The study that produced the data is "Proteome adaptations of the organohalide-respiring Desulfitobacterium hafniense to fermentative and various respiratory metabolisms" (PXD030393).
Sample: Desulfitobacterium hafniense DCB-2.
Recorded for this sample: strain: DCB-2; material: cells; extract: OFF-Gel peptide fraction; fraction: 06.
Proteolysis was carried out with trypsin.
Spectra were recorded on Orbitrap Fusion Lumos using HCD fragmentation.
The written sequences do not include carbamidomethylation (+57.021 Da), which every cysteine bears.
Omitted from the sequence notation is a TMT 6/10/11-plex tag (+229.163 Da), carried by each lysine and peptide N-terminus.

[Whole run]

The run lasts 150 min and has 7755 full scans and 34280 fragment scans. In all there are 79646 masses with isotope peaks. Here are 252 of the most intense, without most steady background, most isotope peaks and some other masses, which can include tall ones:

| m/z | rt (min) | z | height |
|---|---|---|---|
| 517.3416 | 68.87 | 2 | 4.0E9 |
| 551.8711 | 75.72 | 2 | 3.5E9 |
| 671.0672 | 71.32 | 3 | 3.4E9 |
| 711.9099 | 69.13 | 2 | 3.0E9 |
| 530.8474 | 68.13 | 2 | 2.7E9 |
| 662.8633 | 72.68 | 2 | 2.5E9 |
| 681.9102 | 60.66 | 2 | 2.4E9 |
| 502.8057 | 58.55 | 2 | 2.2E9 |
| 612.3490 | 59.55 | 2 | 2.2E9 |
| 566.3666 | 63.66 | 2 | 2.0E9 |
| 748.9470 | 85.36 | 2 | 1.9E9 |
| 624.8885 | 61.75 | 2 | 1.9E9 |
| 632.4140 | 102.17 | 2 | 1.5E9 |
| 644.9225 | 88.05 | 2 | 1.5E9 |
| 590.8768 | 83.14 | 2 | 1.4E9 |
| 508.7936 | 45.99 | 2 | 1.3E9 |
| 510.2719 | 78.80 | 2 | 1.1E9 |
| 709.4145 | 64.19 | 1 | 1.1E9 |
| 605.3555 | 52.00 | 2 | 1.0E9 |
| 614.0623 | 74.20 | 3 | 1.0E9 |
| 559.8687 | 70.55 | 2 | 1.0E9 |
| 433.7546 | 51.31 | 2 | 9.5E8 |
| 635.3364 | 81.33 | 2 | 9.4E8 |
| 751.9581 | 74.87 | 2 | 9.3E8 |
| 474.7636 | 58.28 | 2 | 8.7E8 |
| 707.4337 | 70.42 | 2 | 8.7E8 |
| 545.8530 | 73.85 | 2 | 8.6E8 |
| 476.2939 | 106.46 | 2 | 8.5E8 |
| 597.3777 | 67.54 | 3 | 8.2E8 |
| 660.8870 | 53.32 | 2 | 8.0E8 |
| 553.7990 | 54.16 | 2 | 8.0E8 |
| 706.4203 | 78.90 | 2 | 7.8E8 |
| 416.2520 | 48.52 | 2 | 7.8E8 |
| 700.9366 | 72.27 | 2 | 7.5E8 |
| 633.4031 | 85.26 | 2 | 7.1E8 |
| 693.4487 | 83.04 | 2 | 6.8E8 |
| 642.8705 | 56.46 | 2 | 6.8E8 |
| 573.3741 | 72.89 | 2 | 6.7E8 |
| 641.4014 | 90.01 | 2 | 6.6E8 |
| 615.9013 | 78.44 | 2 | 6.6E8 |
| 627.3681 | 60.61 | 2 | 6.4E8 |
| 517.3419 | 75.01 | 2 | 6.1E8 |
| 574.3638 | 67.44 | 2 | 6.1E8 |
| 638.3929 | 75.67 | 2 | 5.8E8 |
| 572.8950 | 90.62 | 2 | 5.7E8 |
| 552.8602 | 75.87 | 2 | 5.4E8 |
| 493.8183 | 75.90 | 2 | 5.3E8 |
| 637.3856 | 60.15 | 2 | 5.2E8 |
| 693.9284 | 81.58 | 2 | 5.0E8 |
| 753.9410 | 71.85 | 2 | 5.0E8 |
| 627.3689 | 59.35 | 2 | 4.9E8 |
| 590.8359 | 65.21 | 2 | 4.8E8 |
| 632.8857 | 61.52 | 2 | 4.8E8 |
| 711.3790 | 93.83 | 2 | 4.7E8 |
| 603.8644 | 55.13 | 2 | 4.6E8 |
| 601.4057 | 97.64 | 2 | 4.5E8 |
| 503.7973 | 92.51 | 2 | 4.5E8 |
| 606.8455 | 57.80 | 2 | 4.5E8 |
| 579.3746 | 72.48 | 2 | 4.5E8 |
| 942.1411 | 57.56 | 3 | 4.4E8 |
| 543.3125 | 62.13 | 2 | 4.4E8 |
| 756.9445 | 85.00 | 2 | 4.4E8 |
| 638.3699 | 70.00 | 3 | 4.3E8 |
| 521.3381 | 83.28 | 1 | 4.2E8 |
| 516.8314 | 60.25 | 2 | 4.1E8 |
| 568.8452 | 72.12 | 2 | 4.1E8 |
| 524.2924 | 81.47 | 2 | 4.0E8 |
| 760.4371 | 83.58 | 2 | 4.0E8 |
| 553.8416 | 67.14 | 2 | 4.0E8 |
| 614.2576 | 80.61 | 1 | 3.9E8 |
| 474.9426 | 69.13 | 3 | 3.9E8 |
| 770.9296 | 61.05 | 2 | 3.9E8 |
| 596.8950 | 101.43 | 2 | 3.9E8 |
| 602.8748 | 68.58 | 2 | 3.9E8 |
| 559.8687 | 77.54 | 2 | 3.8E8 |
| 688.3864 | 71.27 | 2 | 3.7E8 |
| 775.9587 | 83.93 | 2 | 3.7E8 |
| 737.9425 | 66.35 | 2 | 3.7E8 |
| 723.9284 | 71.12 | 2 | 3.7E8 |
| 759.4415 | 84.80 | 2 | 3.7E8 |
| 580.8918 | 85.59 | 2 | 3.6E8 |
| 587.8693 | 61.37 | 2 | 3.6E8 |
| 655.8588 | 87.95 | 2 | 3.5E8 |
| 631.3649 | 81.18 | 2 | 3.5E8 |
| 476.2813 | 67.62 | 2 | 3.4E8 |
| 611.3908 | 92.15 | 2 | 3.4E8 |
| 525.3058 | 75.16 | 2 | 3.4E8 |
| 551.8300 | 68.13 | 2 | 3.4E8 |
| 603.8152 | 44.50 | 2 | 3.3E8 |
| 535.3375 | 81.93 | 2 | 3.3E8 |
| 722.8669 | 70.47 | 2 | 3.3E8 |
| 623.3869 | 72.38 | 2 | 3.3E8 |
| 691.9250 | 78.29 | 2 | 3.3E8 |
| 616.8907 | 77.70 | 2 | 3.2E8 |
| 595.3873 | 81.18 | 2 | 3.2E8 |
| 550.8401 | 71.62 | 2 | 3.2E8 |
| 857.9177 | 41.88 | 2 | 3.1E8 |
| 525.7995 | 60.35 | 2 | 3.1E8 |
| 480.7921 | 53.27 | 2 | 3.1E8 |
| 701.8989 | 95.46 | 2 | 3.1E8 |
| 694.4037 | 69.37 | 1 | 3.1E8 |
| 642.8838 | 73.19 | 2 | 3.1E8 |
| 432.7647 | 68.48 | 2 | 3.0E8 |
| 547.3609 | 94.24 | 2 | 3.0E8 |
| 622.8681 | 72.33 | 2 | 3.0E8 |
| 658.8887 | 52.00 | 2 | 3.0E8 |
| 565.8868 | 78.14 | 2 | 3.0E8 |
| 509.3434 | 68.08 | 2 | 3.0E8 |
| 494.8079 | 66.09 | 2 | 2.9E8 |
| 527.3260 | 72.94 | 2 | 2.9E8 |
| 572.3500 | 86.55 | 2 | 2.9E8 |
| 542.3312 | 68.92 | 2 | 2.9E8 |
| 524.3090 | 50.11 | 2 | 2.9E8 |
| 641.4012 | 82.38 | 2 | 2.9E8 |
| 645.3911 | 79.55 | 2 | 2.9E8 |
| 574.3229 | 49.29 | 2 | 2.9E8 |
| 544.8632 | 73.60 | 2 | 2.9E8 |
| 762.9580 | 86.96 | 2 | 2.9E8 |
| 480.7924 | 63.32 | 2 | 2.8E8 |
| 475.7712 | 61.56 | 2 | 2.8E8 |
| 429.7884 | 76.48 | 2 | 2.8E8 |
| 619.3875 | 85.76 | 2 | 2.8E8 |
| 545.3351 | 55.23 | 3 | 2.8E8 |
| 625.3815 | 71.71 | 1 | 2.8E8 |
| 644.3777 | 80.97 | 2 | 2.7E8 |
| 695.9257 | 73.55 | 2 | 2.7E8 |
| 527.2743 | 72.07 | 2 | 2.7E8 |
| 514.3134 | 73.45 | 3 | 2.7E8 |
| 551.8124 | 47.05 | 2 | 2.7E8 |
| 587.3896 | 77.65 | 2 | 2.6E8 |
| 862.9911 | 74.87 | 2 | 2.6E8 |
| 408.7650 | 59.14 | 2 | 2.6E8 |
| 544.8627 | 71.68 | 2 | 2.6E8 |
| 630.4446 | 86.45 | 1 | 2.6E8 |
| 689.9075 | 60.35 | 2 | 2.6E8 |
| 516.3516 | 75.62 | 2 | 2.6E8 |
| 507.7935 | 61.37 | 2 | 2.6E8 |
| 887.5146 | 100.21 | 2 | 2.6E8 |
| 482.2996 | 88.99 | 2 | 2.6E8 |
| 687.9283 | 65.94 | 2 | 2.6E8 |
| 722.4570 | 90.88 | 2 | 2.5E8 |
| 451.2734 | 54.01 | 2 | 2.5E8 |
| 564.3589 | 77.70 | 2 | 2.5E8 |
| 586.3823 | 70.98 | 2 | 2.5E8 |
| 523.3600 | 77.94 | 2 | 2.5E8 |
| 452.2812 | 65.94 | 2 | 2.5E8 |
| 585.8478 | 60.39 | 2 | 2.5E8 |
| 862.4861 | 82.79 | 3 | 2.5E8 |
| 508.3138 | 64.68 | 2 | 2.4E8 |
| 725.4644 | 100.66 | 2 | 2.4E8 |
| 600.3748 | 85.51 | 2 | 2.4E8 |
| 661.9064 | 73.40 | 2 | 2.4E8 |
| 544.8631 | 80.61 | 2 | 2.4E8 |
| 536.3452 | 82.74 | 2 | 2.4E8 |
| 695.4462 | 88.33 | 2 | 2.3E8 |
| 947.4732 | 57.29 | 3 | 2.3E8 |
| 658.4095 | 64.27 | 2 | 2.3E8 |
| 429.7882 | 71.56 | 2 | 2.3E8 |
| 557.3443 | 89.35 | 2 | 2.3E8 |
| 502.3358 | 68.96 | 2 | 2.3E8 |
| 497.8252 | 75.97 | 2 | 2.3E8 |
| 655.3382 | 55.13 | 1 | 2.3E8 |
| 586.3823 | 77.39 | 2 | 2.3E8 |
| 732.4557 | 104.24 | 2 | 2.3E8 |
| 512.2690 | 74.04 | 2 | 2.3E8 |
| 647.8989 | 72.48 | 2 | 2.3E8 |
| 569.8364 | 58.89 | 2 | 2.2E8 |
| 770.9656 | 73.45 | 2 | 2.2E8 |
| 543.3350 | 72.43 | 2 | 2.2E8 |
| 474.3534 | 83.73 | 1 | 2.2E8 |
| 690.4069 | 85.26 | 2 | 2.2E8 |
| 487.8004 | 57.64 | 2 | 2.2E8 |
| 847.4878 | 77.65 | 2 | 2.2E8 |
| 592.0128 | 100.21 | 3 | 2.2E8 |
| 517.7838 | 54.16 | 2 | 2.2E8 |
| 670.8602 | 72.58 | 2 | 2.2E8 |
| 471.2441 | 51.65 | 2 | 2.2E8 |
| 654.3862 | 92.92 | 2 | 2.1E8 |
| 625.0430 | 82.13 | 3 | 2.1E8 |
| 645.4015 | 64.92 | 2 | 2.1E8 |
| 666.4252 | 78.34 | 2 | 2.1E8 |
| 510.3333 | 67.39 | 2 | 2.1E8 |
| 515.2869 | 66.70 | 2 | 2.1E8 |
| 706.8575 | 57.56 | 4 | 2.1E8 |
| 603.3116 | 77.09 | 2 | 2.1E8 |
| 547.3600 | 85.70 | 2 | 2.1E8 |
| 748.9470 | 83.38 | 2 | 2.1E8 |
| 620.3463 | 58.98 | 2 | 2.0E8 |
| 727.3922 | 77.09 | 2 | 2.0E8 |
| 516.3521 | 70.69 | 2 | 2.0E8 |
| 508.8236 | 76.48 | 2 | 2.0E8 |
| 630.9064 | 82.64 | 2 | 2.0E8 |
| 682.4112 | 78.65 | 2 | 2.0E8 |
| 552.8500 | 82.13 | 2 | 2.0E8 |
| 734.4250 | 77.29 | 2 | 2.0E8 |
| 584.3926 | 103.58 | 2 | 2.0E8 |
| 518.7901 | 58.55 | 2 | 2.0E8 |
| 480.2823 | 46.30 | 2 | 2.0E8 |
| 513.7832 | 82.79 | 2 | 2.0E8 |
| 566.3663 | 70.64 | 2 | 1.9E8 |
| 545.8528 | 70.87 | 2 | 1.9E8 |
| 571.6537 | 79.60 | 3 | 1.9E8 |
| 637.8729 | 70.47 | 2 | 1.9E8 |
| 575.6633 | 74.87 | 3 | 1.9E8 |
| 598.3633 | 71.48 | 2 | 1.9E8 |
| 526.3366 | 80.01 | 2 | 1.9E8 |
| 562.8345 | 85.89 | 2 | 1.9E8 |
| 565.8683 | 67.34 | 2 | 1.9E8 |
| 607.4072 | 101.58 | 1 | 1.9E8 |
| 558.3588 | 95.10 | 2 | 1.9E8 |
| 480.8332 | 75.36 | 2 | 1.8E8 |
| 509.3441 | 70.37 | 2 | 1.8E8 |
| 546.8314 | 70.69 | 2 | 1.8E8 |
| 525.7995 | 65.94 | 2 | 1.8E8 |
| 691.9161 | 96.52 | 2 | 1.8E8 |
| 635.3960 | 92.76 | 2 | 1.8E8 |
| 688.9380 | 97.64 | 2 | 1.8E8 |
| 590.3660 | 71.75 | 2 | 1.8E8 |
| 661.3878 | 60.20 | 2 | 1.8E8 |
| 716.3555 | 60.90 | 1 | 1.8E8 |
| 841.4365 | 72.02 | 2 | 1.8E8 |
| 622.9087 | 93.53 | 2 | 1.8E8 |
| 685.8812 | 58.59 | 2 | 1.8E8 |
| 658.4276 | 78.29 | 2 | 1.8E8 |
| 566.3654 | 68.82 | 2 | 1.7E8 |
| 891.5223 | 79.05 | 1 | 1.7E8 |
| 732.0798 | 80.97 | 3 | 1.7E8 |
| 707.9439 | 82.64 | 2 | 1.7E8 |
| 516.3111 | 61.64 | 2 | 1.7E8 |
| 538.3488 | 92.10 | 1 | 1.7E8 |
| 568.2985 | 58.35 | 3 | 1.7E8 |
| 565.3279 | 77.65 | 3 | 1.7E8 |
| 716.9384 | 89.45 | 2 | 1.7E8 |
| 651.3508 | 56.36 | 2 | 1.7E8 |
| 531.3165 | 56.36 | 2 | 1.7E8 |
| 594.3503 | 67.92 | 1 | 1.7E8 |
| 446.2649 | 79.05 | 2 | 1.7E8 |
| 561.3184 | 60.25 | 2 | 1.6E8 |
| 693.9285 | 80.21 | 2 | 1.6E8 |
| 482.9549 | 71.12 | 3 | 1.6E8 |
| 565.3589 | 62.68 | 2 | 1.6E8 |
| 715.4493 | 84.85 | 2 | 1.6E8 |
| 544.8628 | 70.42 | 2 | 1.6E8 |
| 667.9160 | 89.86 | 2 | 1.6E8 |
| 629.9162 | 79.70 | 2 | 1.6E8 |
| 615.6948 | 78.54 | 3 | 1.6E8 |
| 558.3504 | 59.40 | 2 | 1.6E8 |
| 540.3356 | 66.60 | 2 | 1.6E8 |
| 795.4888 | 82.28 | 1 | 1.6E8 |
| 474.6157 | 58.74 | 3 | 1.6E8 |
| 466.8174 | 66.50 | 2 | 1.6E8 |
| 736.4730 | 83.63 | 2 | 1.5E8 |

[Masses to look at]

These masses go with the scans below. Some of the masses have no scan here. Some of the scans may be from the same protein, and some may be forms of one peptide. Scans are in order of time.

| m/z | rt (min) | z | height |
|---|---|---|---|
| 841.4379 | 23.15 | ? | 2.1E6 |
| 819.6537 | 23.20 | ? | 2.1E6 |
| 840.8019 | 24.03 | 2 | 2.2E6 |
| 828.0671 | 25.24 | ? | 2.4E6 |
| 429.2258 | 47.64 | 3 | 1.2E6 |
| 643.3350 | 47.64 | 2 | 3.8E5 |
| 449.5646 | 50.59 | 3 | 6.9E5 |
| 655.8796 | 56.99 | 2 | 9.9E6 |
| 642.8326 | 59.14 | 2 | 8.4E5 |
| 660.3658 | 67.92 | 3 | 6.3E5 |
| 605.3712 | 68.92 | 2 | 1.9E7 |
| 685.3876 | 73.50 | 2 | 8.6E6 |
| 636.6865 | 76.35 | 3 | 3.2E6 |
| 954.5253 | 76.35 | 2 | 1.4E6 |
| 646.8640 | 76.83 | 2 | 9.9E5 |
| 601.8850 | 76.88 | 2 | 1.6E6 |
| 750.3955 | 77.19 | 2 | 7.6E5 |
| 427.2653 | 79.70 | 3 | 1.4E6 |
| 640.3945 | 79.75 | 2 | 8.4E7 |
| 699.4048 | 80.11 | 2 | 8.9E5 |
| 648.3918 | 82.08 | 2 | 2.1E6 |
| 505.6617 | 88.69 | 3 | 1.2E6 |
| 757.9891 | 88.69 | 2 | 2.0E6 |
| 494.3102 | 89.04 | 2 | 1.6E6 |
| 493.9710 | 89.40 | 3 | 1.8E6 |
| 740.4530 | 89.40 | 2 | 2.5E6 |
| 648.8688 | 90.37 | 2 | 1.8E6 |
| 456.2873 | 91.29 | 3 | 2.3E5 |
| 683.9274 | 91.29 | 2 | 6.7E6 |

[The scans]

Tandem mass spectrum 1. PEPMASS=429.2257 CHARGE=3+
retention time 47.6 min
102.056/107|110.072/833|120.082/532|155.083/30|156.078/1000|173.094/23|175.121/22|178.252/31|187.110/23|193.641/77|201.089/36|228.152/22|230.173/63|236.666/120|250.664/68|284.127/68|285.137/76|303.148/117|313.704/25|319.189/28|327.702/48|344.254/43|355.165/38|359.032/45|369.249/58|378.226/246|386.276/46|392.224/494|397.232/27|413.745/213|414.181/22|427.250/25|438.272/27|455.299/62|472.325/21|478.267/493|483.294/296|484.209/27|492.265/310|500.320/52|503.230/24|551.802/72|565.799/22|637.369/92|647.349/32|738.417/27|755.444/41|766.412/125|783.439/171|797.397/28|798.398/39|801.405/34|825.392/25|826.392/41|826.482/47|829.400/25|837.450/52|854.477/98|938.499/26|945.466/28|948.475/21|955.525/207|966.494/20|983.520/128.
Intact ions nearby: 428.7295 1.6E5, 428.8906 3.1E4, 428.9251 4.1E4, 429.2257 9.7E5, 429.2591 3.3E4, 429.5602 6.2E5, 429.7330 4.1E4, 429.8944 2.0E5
Ranking: {"RNPGEAEFH": "99%"}
Protein: Glutamate dehydrogenase (Dhaf_4852, B8G0B1)
Fragment matches: immonium E 102.056 | immonium H 110.072 | immonium F 120.082 | int PG 155.083 | y1 156.078 | int EA-CO 173.094 | b1^2 193.641 | int EA 201.089 | whole tag 230.173 | b2^2 250.664 | int PGE 284.127 | y2-H2O 285.137 | y2 303.148 | b4-NH3^2 319.189 | b4^2 327.702 | int PGEA 355.165 | b1 386.276 | b5^2 392.224 | y3-H2O 414.181 | a2 472.325 | b2-NH3 483.294 | int PGEAE 484.209 | b7^2 492.265 | b2 500.320 | y4 503.230 | b8^2 565.799 | b4-NH3 637.369 | a5 755.444 | b5-NH3 766.412 | b5 783.439 | a6 826.482 | b6-NH3 837.450 | b6 854.477 | a7 955.525 | b7-NH3 966.494 | b7 983.520

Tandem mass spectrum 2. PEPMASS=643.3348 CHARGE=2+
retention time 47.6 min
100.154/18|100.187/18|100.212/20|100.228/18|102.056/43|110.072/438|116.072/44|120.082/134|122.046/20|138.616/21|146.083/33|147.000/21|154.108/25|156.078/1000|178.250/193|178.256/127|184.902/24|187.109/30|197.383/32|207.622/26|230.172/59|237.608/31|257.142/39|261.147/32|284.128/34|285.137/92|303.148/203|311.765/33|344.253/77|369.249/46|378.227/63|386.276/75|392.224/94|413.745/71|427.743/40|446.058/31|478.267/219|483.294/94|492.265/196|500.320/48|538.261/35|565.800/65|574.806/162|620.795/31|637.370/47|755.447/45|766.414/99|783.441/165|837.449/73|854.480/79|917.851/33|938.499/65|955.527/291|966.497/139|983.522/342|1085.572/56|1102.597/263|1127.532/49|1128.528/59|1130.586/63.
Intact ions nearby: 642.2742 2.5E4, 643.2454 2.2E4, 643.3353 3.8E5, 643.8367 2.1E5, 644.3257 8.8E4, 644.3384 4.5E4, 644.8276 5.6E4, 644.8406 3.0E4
The same neutral mass as scan 1, at another charge and at about the same time. Shared peaks include scan 1's b5, b5^2, b6, b7, b7^2, b8^2, y1 and y2.
Ranking: {"RNPGEAEFH": "99%"}
Protein: Glutamate dehydrogenase (Dhaf_4852, B8G0B1)
Fragment matches: immonium E 102.056 | immonium H 110.072 | immonium F 120.082 | y1 156.078 | whole tag 230.172 | int PGE 284.128 | y2-H2O 285.137 | y2 303.148 | b1 386.276 | b5^2 392.224 | b6^2 427.743 | b2-NH3 483.294 | b7^2 492.265 | b2 500.320 | b8^2 565.800 | b4-NH3 637.370 | a5 755.447 | b5-NH3 766.414 | b5 783.441 | b6-NH3 837.449 | b6 854.480 | a7 955.527 | b7-NH3 966.497 | b7 983.522 | a8 1102.597 | b8 1130.586

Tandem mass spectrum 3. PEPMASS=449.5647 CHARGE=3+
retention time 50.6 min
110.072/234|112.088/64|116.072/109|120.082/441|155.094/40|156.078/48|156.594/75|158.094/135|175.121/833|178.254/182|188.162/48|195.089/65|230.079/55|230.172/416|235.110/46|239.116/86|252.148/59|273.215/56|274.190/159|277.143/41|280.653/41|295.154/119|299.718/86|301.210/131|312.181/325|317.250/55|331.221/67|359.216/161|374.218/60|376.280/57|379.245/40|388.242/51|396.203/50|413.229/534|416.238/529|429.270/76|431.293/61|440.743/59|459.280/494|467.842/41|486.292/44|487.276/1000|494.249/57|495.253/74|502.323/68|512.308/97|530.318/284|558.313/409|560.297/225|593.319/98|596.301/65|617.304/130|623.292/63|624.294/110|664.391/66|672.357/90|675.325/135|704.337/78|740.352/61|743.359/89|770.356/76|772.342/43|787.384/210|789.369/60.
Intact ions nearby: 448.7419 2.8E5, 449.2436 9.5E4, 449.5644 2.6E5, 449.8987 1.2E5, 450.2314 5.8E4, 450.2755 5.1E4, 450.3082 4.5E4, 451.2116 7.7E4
Ranking: {"EGAANDFTHR": "99%"}
Protein: Chaperone protein HtpG (htpG, Q24VT7)
Fragment matches: immonium H 110.072 | immonium R-NH3 112.088 | immonium F 120.082 | y2^2 156.594 | y1-NH3 158.094 | y1 175.121 | int ND 230.079 | whole tag 230.172 | int TH 239.116 | y4^2 280.653 | y2-NH3 295.154 | y2 312.181 | a1 331.221 | b1 359.216 | a2 388.242 | y3-NH3 396.203 | y3 413.229 | b2 416.238 | a3 459.280 | b3 487.276 | a4 530.318 | b4 558.313 | y4 560.297 | b5 672.357 | y5 675.325 | b6-NH3 770.356 | y6-NH3 772.342 | b6 787.384 | y6 789.369

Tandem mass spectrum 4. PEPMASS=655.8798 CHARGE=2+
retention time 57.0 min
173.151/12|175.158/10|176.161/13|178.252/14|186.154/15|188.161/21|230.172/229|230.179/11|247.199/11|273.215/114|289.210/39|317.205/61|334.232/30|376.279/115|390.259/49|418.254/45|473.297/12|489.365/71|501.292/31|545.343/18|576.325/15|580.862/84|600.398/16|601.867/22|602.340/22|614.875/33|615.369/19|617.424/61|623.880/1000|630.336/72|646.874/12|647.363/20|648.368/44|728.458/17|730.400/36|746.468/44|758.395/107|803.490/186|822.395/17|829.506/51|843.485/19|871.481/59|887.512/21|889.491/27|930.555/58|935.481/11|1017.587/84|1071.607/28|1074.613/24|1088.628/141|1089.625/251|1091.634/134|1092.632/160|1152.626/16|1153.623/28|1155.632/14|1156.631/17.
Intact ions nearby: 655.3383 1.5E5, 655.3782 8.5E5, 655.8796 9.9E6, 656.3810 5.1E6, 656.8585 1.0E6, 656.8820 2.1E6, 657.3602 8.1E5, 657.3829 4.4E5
Ranking: {"STM[Oxidation]EQLK": "90%"}
Protein: Radical SAM domain protein (Dhaf_4178, B8FTU4)
Fragment matches: whole tag 230.172 | a1 289.210 | b1 317.205 | y1 376.279 | a2 390.259 | b2 418.254 | y2 489.365 | b3-CH4SO 501.292 | y3-NH3 600.398 | y3 617.424 | precursor-CH4SO^2 623.880 | b4-CH4SO 630.336 | precursor-H2O^2 646.874 | precursor-NH3^2 647.363 | y4-H2O 728.458 | y4 746.468 | b5-CH4SO 758.395 | b5 822.395 | y5-CH4SO 829.506 | b6-CH4SO 871.481 | y6-CH4SO 930.555 | b6 935.481

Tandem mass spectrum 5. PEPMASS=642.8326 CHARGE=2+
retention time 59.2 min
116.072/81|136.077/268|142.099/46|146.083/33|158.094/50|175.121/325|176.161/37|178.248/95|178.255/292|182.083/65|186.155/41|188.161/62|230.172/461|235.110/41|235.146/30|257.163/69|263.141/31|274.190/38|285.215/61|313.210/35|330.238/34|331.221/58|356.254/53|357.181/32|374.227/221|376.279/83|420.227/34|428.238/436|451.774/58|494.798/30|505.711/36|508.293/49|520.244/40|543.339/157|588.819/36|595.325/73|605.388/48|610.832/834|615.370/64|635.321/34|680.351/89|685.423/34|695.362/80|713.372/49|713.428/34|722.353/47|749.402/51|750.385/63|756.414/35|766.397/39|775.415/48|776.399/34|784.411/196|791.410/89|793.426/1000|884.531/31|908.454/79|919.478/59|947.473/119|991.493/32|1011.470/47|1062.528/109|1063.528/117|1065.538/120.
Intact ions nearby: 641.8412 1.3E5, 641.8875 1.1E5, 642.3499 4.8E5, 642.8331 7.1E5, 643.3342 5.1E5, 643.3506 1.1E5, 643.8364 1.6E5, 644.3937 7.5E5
Ranking: {"M[Oxidation]DPTSAYVR": "99%"}
Protein: Protein translocase subunit SecY (secY, B8G1Y6)
Fragment matches: immonium Y 136.077 | y1-NH3 158.094 | y1 175.121 | whole tag 230.172 | y2-NH3 257.163 | y2 274.190 | int PTSA 357.181 | y3-NH3 420.227 | b2-CH4SO 428.238 | y4 508.293 | int PTSAY 520.244 | y5 595.325 | precursor-CH4SO^2 610.832 | b5-CH4SO 713.372 | y7-H2O 775.415 | y7-NH3 776.399 | b6-CH4SO 784.411 | y7 793.426 | y8 908.454 | b7-CH4SO 947.473 | b7 1011.470

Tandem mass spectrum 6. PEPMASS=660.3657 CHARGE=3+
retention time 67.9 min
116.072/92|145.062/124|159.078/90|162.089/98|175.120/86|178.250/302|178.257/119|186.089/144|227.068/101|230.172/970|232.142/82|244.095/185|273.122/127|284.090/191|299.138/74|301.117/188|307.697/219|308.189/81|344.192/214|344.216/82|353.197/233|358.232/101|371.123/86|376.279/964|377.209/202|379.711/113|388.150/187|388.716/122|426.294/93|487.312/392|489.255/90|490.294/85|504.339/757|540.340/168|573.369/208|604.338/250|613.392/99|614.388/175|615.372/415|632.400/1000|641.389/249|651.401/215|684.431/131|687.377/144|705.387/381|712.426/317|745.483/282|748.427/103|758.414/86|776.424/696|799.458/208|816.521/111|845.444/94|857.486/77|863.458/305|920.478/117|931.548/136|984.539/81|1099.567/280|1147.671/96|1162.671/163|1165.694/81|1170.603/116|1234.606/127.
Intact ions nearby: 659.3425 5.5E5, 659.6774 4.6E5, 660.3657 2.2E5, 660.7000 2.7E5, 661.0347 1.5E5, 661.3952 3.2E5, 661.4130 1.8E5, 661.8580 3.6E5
Ranking: {"M[Oxidation]LNTASGQDAIQQK": "99%"}
Protein: Prepilin-type N-terminal cleavage/methylation domain-containing protein (Dhaf_3551, B8FQA8)
Fragment matches: int SG 145.062 | int AS 159.078 | int GQ 186.089 | whole tag 230.172 | int QD 244.095 | int SGQ 273.122 | int GQD 301.117 | y3-NH3^2 308.189 | y1 376.279 | b1 377.209 | int SGQD 388.150 | b2-CH4SO 426.294 | y2-NH3 487.312 | b2 490.294 | y2 504.339 | b3-CH4SO 540.340 | b3 604.338 | y3-H2O 614.388 | y3-NH3 615.372 | y3 632.400 | b4-CH4SO 641.389 | b4-H2O 687.377 | b4 705.387 | b5-CH4SO 712.426 | y4 745.483 | a5 748.427 | b5-H2O 758.414 | b5 776.424 | b6-CH4SO 799.458 | y5 816.521 | b6-H2O 845.444 | b6 863.458 | b7 920.478 | y6 931.548 | b8-CH4SO 984.539 | b9-CH4SO 1099.567 | b10-CH4SO 1170.603 | b10 1234.606

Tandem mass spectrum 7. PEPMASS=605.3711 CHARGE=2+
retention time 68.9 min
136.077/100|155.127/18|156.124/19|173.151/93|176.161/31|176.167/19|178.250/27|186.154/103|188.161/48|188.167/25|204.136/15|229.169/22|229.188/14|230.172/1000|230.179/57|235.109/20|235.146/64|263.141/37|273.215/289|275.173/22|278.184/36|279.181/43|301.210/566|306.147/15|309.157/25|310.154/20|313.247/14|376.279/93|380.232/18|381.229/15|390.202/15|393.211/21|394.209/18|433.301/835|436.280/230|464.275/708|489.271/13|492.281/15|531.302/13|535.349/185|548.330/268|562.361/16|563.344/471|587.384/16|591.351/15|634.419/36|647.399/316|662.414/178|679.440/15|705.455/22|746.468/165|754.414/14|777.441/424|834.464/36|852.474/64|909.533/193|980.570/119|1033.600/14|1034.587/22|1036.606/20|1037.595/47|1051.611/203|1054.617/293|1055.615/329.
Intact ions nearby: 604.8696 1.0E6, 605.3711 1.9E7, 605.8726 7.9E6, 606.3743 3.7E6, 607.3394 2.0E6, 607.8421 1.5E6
Ranking: {"AYVVDGK": "99%"}
Protein: Molybdopterin oxidoreductase (Dhaf_3471, B8FQ28)
Fragment matches: immonium Y 136.077 | whole tag 230.172 | int YV-CO 235.146 | int YV 263.141 | a1 273.215 | b1 301.210 | y1 376.279 | y2 433.301 | a2 436.280 | b2 464.275 | y3-NH3 531.302 | a3 535.349 | y3 548.330 | b3 563.344 | a4 634.419 | y4 647.399 | b4 662.414 | y5 746.468 | b5 777.441 | b6 834.464 | y6 909.533

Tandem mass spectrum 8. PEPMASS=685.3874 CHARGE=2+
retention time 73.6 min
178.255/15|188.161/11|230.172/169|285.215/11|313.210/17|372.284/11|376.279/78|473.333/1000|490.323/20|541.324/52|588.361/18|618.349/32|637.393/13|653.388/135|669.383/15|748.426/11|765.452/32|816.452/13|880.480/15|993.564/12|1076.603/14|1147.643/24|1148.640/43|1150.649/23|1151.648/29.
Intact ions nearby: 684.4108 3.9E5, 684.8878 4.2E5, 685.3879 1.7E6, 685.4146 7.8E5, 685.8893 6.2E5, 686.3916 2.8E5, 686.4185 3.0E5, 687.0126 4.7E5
Ranking: {"M[Oxidation]LDQFNK": "90%"}
Protein: Radical SAM domain protein (Dhaf_4178, B8FTU4)
Fragment matches: whole tag 230.172 | y1 376.279 | y2 490.323 | b3-CH4SO 541.324 | y3 637.393 | precursor-CH4SO^2 653.388 | b4-CH4SO 669.383 | y4-NH3 748.426 | y4 765.452 | b5-CH4SO 816.452 | y5 880.480 | y6 993.564

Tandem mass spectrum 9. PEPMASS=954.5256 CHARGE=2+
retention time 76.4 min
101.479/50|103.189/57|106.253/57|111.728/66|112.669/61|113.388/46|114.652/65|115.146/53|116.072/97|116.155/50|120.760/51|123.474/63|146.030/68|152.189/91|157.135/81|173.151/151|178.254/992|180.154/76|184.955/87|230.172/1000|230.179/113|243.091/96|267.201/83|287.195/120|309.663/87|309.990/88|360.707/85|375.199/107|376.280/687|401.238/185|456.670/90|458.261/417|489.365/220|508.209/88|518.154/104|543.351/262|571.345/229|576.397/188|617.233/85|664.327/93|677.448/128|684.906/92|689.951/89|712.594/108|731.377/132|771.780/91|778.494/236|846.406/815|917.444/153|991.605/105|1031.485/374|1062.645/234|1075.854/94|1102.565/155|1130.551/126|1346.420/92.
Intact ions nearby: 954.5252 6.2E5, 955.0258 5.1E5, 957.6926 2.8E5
Ranking: {"GNGICDAGGVTTSIK": "99%"}
Protein: Molybdopterin oxidoreductase (Dhaf_3471, B8FQ28)
Fragment matches: whole tag 230.172 | b1 287.195 | y1 376.280 | b2 401.238 | b3 458.261 | y2 489.365 | a4 543.351 | b4 571.345 | y3 576.397 | y4 677.448 | b5 731.377 | y5 778.494 | b6 846.406 | b7 917.444 | y8 991.605 | b9 1031.485 | y9 1062.645 | a10 1102.565 | b10 1130.551

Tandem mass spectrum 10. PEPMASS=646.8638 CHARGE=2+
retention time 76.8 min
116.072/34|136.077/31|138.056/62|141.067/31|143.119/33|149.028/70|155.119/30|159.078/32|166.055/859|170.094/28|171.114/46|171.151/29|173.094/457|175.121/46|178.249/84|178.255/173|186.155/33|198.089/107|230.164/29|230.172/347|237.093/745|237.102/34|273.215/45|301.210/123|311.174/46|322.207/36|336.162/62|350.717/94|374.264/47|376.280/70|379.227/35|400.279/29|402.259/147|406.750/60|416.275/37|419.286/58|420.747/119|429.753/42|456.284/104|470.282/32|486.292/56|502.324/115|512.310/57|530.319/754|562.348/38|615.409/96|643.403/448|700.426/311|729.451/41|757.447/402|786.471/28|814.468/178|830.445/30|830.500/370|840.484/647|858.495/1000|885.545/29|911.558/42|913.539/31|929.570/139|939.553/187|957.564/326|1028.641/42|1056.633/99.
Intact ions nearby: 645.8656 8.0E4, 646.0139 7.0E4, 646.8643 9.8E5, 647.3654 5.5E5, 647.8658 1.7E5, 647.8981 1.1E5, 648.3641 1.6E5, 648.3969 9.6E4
Ranking: {"ATQLGGTVVAM[Oxidation]": "99%"}
Protein: Glutamate dehydrogenase (Dhaf_4852, B8G0B1)
Fragment matches: int GT-H2O 141.067 | int LG-CO 143.119 | int GT 159.078 | y1 166.055 | int LG 171.114 | y2-CH4SO 173.094 | whole tag 230.172 | y2 237.093 | a1 273.215 | b1 301.210 | y3 336.162 | a2 374.264 | b2 402.259 | a3 502.324 | b3-H2O 512.310 | b3 530.319 | a4 615.409 | b4 643.403 | b5 700.426 | a6 729.451 | b6 757.447 | a7 830.500 | b7-H2O 840.484 | b7 858.495 | a8 929.570 | b8-H2O 939.553 | b8 957.564 | a9 1028.641 | b9 1056.633

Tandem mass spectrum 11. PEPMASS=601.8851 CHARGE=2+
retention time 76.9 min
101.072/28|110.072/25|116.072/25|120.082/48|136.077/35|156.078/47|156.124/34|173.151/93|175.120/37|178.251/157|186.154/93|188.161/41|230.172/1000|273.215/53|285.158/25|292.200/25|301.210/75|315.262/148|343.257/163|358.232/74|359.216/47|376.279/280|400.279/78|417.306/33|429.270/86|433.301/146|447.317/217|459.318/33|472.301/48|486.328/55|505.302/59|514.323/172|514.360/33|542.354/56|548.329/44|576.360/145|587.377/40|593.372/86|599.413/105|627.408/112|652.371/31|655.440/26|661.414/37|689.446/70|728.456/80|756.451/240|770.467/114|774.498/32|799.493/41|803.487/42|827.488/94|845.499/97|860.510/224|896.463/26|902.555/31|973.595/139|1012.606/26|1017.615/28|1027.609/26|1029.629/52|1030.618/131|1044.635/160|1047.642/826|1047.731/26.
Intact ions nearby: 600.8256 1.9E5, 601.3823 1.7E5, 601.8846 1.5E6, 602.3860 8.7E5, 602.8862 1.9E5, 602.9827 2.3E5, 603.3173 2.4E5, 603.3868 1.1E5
Ranking: {"LGNLEAK": "90%"}
Protein: NAD-dependent epimerase/dehydratase (Dhaf_0884, B8FX61)
Fragment matches: whole tag 230.172 | int GNL 285.158 | a1 315.262 | b1 343.257 | y1 376.279 | b2 400.279 | y2 447.317 | a3 486.328 | b3 514.323 | y3 576.360 | precursor-NH3^2 593.372 | a4 599.413 | b4 627.408 | y4 689.446 | a5 728.456 | b5 756.451 | a6 799.493 | y5 803.487 | b6 827.488 | y6 860.510

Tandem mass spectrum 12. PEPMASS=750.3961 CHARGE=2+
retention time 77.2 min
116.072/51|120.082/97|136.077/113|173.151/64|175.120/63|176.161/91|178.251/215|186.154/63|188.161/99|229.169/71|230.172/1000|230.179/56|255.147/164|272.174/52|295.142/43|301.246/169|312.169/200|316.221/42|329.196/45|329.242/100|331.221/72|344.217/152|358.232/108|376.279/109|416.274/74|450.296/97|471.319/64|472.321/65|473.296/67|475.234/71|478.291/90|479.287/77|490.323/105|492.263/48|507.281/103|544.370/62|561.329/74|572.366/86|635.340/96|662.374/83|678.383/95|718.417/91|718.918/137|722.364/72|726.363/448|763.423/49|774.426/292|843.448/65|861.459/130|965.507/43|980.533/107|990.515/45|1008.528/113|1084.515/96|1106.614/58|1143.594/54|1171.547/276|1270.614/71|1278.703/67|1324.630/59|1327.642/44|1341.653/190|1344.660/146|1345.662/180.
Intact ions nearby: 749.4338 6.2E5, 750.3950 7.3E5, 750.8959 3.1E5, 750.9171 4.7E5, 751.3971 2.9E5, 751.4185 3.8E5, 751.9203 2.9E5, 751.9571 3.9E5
Ranking: {"VSGVSDSFYGPR": "99%"}
Protein: NLP/P60 protein (Dhaf_2593, B8FVB1)
Fragment matches: immonium F 120.082 | immonium Y 136.077 | y1 175.120 | whole tag 230.172 | y2-NH3 255.147 | y2 272.174 | a1 301.246 | y3-NH3 312.169 | y3 329.196 | b1 329.242 | b2 416.274 | b3 473.296 | y4-NH3 475.234 | y4 492.263 | a4 544.370 | b4 572.366 | y6 726.363 | b6 774.426 | b7-H2O 843.448 | b7 861.459 | a8 980.533 | b8-H2O 990.515 | b8 1008.528 | y10 1084.515 | y11 1171.547

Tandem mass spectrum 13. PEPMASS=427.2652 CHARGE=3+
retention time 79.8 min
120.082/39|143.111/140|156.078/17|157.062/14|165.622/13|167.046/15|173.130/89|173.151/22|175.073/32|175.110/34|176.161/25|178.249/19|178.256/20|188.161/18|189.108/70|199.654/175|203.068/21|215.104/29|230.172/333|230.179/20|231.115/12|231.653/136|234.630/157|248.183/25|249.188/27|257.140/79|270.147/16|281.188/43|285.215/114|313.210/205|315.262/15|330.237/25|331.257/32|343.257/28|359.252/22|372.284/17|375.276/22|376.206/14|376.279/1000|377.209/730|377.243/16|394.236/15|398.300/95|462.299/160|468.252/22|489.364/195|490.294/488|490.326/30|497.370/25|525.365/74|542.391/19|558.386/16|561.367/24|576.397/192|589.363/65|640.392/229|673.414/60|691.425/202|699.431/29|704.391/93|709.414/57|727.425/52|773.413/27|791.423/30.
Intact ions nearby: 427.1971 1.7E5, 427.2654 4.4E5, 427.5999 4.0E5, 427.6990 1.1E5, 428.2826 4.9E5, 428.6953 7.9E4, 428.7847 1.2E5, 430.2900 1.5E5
Ranking: {"M[Oxidation]IVDSLK": "99%"}
Protein: Protein translocase subunit SecY (secY, B8G1Y6)
Fragment matches: int DS-CO 175.073 | int DS 203.068 | int VD 215.104 | whole tag 230.172 | y1-NH3 359.252 | y1 376.279 | b1 377.209 | a2 462.299 | y2 489.364 | b2 490.294 | b3-CH4SO 525.365 | y3-H2O 558.386 | a3 561.367 | y3 576.397 | b3 589.363 | precursor^2 640.392 | y4-H2O 673.414 | y4 691.425 | b4 704.391 | b5-CH4SO 727.425 | b5-H2O 773.413 | b5 791.423

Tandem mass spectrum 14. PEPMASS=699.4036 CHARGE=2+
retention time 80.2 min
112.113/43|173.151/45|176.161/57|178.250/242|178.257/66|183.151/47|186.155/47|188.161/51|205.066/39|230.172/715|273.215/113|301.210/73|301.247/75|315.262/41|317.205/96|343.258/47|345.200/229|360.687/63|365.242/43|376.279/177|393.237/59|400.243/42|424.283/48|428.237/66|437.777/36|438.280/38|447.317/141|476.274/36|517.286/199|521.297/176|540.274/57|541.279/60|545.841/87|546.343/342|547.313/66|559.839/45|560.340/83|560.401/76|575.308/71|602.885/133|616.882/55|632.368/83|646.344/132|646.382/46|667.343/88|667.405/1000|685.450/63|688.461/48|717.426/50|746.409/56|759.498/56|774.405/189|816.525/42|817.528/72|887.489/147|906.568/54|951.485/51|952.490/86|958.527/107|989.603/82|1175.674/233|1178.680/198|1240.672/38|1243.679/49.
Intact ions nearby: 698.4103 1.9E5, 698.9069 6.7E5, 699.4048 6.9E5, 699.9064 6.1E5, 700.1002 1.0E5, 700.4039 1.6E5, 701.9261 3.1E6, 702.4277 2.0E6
Ranking: {"DM[Oxidation]FAQLAK": "90%"}
Protein: Transcriptional regulator, AbrB family (Dhaf_1655, B8FPH6)
Fragment matches: whole tag 230.172 | a1 317.205 | b1 345.200 | y1 376.279 | b2-CH4SO 428.237 | y2 447.317 | y3 560.401 | b3-CH4SO 575.308 | b4-CH4SO 646.344 | precursor-CH4SO^2 667.405 | y4 688.461 | y5 759.498 | b5-CH4SO 774.405 | b6-CH4SO 887.489 | y6 906.568 | b6 951.485 | b7-CH4SO 958.527 | y7-CH4SO 989.603

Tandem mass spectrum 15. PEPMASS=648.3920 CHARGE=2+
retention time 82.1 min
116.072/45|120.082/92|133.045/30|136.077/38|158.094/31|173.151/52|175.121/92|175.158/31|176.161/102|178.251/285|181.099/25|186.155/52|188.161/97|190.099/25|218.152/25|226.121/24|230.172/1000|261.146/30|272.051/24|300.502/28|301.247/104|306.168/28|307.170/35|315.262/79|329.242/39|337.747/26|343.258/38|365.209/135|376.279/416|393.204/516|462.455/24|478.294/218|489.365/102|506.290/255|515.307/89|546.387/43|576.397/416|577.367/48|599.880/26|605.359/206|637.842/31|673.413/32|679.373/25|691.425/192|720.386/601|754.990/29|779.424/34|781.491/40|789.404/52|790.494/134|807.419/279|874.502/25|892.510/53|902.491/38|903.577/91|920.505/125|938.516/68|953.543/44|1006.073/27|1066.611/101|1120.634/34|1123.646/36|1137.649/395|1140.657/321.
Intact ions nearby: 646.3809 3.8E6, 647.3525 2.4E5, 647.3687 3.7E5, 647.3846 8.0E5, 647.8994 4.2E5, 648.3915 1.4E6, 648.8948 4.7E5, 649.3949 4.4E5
Against scan 13, this peptide measures about 16.00 Da heavier. The peaks in common include scan 13's y1, y2, y3 and y4. Moved by the same mass: that scan's b1 to 393.204, b2 to 506.290, b3 to 605.359, b4 to 720.386, b5 to 807.419.
Ranking: {"M[Dioxidation]IVDSLK": "90%"}
Protein: Protein translocase subunit SecY (secY, B8G1Y6)
Fragment matches: whole tag 230.172 | a1 365.209 | y1 376.279 | b1 393.204 | a2 478.294 | y2 489.365 | b2 506.290 | y3 576.397 | a3 577.367 | b3 605.359 | y4-H2O 673.413 | y4 691.425 | b4 720.386 | a5 779.424 | b5-H2O 789.404 | y5 790.494 | b5 807.419 | a6 892.510 | b6-H2O 902.491 | y6 903.577 | b6 920.505

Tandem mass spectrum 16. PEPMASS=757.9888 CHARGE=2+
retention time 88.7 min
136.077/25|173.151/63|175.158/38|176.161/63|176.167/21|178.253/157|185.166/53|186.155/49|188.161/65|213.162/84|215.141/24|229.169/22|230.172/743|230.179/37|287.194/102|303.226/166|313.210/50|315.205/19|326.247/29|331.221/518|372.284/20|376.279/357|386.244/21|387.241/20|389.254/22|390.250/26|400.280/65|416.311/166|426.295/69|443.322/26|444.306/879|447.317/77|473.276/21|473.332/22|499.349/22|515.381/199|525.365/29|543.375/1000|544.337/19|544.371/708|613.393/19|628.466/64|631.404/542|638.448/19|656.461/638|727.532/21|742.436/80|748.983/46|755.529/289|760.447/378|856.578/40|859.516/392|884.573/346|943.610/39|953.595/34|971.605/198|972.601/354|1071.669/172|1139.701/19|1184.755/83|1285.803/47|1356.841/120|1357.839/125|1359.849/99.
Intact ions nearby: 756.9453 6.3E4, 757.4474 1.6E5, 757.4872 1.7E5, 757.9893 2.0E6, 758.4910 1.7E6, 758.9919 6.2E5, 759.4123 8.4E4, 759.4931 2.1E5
Ranking: {"TLVIVESPAK": "99%"}
Protein: DNA topoisomerase 1 (topA, B8FRH3)
Fragment matches: int LV-CO 185.166 | int LV 213.162 | whole tag 230.172 | a1 303.226 | int LVI 326.247 | b1 331.221 | y1 376.279 | a2 416.311 | b2-H2O 426.295 | b2 444.306 | y2 447.317 | a3 515.381 | b3-H2O 525.365 | b3 543.375 | y3 544.371 | y4-H2O 613.393 | a4 628.466 | y4 631.404 | b4-H2O 638.448 | b4 656.461 | a5 727.532 | y5-H2O 742.436 | precursor-H2O^2 748.983 | b5 755.529 | y5 760.447 | a6 856.578 | y6 859.516 | b6 884.573 | a7 943.610 | b7-H2O 953.595 | b7 971.605 | y7 972.601 | y8 1071.669 | b9 1139.701 | y9 1184.755

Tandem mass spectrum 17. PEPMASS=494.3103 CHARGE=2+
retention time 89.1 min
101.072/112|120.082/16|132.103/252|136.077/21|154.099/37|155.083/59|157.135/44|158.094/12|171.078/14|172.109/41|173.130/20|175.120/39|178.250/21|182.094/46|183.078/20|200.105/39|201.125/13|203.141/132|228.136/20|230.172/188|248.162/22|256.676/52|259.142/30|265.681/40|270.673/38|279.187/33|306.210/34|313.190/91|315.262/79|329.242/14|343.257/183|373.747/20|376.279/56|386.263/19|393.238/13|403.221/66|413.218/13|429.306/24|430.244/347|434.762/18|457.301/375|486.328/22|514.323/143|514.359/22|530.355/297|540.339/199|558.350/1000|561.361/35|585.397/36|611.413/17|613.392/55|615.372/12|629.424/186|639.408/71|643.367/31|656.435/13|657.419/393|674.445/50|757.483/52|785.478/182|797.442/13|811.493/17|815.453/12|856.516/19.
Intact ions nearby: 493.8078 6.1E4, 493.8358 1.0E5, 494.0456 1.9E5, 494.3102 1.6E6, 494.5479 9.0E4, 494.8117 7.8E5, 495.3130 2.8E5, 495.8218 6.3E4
Ranking: {"INTVQAL": "98%"}
Protein: Chaperone protein HtpG (htpG, Q24VT7)
Fragment matches: immonium Q 101.072 | y1 132.103 | int QA-CO 172.109 | int TV-CO 173.130 | int QA 200.105 | int TV 201.125 | y2 203.141 | int VQ 228.136 | whole tag 230.172 | y3-H2O 313.190 | a1 315.262 | b1 343.257 | a2 429.306 | b2 457.301 | a3 530.355 | b3-H2O 540.339 | b3 558.350 | a4 629.424 | b4-H2O 639.408 | b4 657.419 | a5 757.483 | b5 785.478 | b6 856.516

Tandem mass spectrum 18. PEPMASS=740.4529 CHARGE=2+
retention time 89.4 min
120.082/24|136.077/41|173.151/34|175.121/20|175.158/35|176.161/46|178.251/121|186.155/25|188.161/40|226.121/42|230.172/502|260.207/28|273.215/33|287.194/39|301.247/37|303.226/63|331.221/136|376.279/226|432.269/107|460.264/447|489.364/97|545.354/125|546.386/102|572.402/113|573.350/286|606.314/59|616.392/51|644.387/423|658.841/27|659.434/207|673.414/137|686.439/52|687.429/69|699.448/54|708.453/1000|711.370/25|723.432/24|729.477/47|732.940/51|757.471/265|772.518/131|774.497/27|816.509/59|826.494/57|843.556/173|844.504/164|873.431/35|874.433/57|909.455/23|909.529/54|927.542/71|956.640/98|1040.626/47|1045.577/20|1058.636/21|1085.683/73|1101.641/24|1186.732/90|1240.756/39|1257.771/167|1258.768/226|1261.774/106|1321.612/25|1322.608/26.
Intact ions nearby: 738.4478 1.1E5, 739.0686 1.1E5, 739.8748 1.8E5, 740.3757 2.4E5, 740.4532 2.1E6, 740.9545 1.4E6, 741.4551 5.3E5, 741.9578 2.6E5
Ranking: {"TEIALSM[Oxidation]LK": "99%"}
Protein: a variant or close relative of Transposase (DSY4170, Q24PT3)
Fragment matches: whole tag 230.172 | a1 303.226 | b1 331.221 | y1 376.279 | a2 432.269 | b2 460.264 | y2 489.364 | a3 545.354 | y3-CH4SO 572.402 | b3 573.350 | a4 616.392 | b4 644.387 | y4-CH4SO 659.434 | precursor-CH4SO^2 708.453 | y4 723.432 | a5 729.477 | b5 757.471 | y5-CH4SO 772.518 | a6 816.509 | b6-H2O 826.494 | y6-CH4SO 843.556 | b6 844.504 | b7-CH4SO 927.542 | y7-CH4SO 956.640 | b8-CH4SO 1040.626 | y8-CH4SO 1085.683

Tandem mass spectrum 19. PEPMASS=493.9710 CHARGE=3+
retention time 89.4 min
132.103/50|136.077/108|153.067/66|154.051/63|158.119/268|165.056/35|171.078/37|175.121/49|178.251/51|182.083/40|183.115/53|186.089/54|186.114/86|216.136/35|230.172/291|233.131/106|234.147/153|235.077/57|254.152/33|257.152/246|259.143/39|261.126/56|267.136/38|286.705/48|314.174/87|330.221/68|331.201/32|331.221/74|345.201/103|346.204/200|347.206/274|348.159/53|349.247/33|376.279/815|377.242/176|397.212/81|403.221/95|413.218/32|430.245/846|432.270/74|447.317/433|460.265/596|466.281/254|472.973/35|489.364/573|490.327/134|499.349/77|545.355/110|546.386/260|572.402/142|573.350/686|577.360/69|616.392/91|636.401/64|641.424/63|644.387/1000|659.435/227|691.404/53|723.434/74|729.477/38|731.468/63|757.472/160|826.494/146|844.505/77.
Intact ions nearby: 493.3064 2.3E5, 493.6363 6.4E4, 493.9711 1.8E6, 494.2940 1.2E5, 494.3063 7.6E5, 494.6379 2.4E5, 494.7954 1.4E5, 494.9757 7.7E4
The same neutral mass as scan 18, at another charge and at about the same time. Shared peaks include scan 18's b2, b3, b4, b5, b6, y1, y2 and y4.
Ranking: {"TEIALSM[Oxidation]LK": "99%"}
Protein: a variant or close relative of Transposase (DSY4170, Q24PT3)
Fragment matches: whole tag 230.172 | int SM[Oxidation] 235.077 | int EIA 314.174 | b1 331.221 | int LSM[Oxidation] 348.159 | y1 376.279 | a2 432.270 | b2 460.265 | y2 489.364 | a3 545.355 | y3-CH4SO 572.402 | b3 573.350 | a4 616.392 | y3 636.401 | b4 644.387 | y4-CH4SO 659.435 | y4 723.434 | a5 729.477 | b5 757.472 | b6-H2O 826.494 | b6 844.505

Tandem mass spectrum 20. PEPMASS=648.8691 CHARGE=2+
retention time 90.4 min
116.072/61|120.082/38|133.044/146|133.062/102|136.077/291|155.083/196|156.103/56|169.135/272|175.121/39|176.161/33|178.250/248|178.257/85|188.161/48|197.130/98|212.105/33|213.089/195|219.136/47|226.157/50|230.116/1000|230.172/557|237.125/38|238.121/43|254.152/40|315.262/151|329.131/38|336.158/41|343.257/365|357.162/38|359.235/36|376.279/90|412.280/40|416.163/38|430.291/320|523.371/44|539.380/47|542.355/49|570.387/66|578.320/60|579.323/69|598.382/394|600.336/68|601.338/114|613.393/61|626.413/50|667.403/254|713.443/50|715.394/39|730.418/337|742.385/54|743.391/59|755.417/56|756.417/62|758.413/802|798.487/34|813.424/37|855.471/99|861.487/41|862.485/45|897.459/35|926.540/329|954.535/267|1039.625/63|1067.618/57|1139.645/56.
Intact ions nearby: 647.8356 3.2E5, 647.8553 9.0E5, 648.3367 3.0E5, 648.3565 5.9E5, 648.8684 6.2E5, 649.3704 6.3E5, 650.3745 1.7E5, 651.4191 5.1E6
Ranking: {"ISPACPVIPN": "99%"}
Protein: Radical SAM domain protein (Dhaf_4178, B8FTU4)
Fragment matches: immonium C(cam) 133.044 | y1 133.062 | int PV-CO 169.135 | int PV 197.130 | y2-H2O 212.105 | y2-NH3 213.089 | y2 230.116 | whole tag 230.172 | a1 315.262 | int PAC 329.131 | b1 343.257 | int CPV 357.162 | b2-H2O 412.280 | int SPAC 416.163 | b2 430.291 | a4 570.387 | b4 598.382 | a5 730.418 | b5 758.413 | b6 855.471 | a7 926.540 | b7 954.535 | a8 1039.625 | b8 1067.618

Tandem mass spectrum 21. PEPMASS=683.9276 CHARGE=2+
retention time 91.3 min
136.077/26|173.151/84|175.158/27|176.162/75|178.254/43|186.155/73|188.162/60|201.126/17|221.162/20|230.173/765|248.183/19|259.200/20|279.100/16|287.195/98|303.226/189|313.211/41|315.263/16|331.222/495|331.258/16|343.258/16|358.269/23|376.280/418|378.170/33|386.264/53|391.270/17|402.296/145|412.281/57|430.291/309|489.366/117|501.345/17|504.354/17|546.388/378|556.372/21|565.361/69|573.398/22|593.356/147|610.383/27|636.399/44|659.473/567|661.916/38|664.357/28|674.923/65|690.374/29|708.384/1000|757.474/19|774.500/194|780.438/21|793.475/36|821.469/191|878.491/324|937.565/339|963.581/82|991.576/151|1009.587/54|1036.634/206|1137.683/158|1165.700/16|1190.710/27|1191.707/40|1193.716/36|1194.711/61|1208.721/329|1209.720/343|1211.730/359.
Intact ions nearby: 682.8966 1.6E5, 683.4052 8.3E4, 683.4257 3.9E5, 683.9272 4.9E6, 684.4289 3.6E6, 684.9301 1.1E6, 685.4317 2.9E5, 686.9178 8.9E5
Ranking: {"TVYDLGLK": "99%"}
Protein: Extracellular solute-binding protein family 1 (Dhaf_2627, B8FVE4)
Fragment matches: immonium Y 136.077 | whole tag 230.173 | int YD 279.100 | a1 303.226 | b1 331.222 | y1-H2O 358.269 | y1 376.280 | int VYD 378.170 | a2 402.296 | b2-H2O 412.281 | b2 430.291 | y2 489.366 | y3 546.388 | a3 565.361 | b3 593.356 | y4 659.473 | precursor-H2O^2 674.923 | b4-H2O 690.374 | b4 708.384 | y5-NH3 757.474 | y5 774.500 | a5 793.475 | b5 821.469 | b6 878.491 | y6 937.565 | a7 963.581 | b7 991.576 | y7 1036.634

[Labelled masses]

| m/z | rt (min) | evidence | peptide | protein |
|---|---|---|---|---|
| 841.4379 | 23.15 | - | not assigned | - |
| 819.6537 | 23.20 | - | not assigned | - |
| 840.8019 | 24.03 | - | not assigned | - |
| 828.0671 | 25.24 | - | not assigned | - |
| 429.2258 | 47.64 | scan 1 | RNPGEAEFH | Glutamate dehydrogenase (B8G0B1) |
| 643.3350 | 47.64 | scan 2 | RNPGEAEFH | Glutamate dehydrogenase (B8G0B1) |
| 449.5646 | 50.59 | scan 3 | EGAANDFTHR | htpG |
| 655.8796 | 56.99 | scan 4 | STM[Oxidation]EQLK | Radical SAM domain protein (B8FTU4) |
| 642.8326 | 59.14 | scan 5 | M[Oxidation]DPTSAYVR | secY |
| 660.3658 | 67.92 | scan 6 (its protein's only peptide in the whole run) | M[Oxidation]LNTASGQDAIQQK | Prepilin-type N-terminal cleavage/methylation domain-containing protein (B8FQA8) (rests on one peptide) |
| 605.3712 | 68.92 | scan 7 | AYVVDGK | Molybdopterin oxidoreductase (B8FQ28) |
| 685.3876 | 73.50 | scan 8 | M[Oxidation]LDQFNK | Radical SAM domain protein (B8FTU4) |
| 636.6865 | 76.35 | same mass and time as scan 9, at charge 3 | GNGICDAGGVTTSIK | Molybdopterin oxidoreductase (B8FQ28) |
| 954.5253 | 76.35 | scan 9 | GNGICDAGGVTTSIK | Molybdopterin oxidoreductase (B8FQ28) |
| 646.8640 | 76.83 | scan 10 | ATQLGGTVVAM[Oxidation] | Glutamate dehydrogenase (B8G0B1) |
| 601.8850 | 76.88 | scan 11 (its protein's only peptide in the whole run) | LGNLEAK | NAD-dependent epimerase/dehydratase (B8FX61) (rests on one peptide) |
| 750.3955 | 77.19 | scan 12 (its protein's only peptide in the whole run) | VSGVSDSFYGPR | NLP/P60 protein (B8FVB1) (rests on one peptide) |
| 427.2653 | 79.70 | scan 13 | M[Oxidation]IVDSLK | secY |
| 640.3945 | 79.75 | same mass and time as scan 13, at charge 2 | M[Oxidation]IVDSLK | secY |
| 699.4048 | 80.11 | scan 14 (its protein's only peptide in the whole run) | DM[Oxidation]FAQLAK | Transcriptional regulator, AbrB family (B8FPH6) (rests on one peptide) |
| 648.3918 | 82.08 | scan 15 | M[Dioxidation]IVDSLK | secY |
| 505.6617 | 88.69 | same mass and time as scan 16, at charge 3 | TLVIVESPAK | topA |
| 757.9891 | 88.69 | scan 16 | TLVIVESPAK | topA |
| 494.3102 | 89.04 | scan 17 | INTVQAL | htpG |
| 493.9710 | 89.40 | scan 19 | TEIALSM[Oxidation]LK | a variant or close relative of Transposase (Q24PT3) |
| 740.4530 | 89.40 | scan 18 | TEIALSM[Oxidation]LK | a variant or close relative of Transposase (Q24PT3) |
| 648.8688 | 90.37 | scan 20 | ISPACPVIPN | Radical SAM domain protein (B8FTU4) |
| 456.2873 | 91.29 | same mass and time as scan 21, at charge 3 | TVYDLGLK | Extracellular solute-binding protein family 1 (B8FVE4) |
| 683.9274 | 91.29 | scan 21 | TVYDLGLK | Extracellular solute-binding protein family 1 (B8FVE4) |

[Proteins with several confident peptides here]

- Scans 1, 2 and 10: 2 peptides of Glutamate dehydrogenase (Dhaf_4852, B8G0B1). These scans cover residues 14-22 and 248-258 of its 444 residues.
- Scans 3 and 17: 2 peptides of Chaperone protein HtpG (htpG, Q24VT7). These scans cover residues 215-221 and 372-381 of its 614 residues.
- Scans 4, 8 and 20: 3 peptides of Radical SAM domain protein (Dhaf_4178, B8FTU4). These scans cover residues 1-7, 172-181 and 316-322 of its 440 residues.
- Scans 5, 13 and 15: 2 peptides of Protein translocase subunit SecY (secY, B8G1Y6). These scans cover residues 1-7 and 286-294 of its 429 residues.
- Scans 7 and 9: 2 peptides of Molybdopterin oxidoreductase (Dhaf_3471, B8FQ28). These scans cover residues 68-74 and 427-441 of its 778 residues.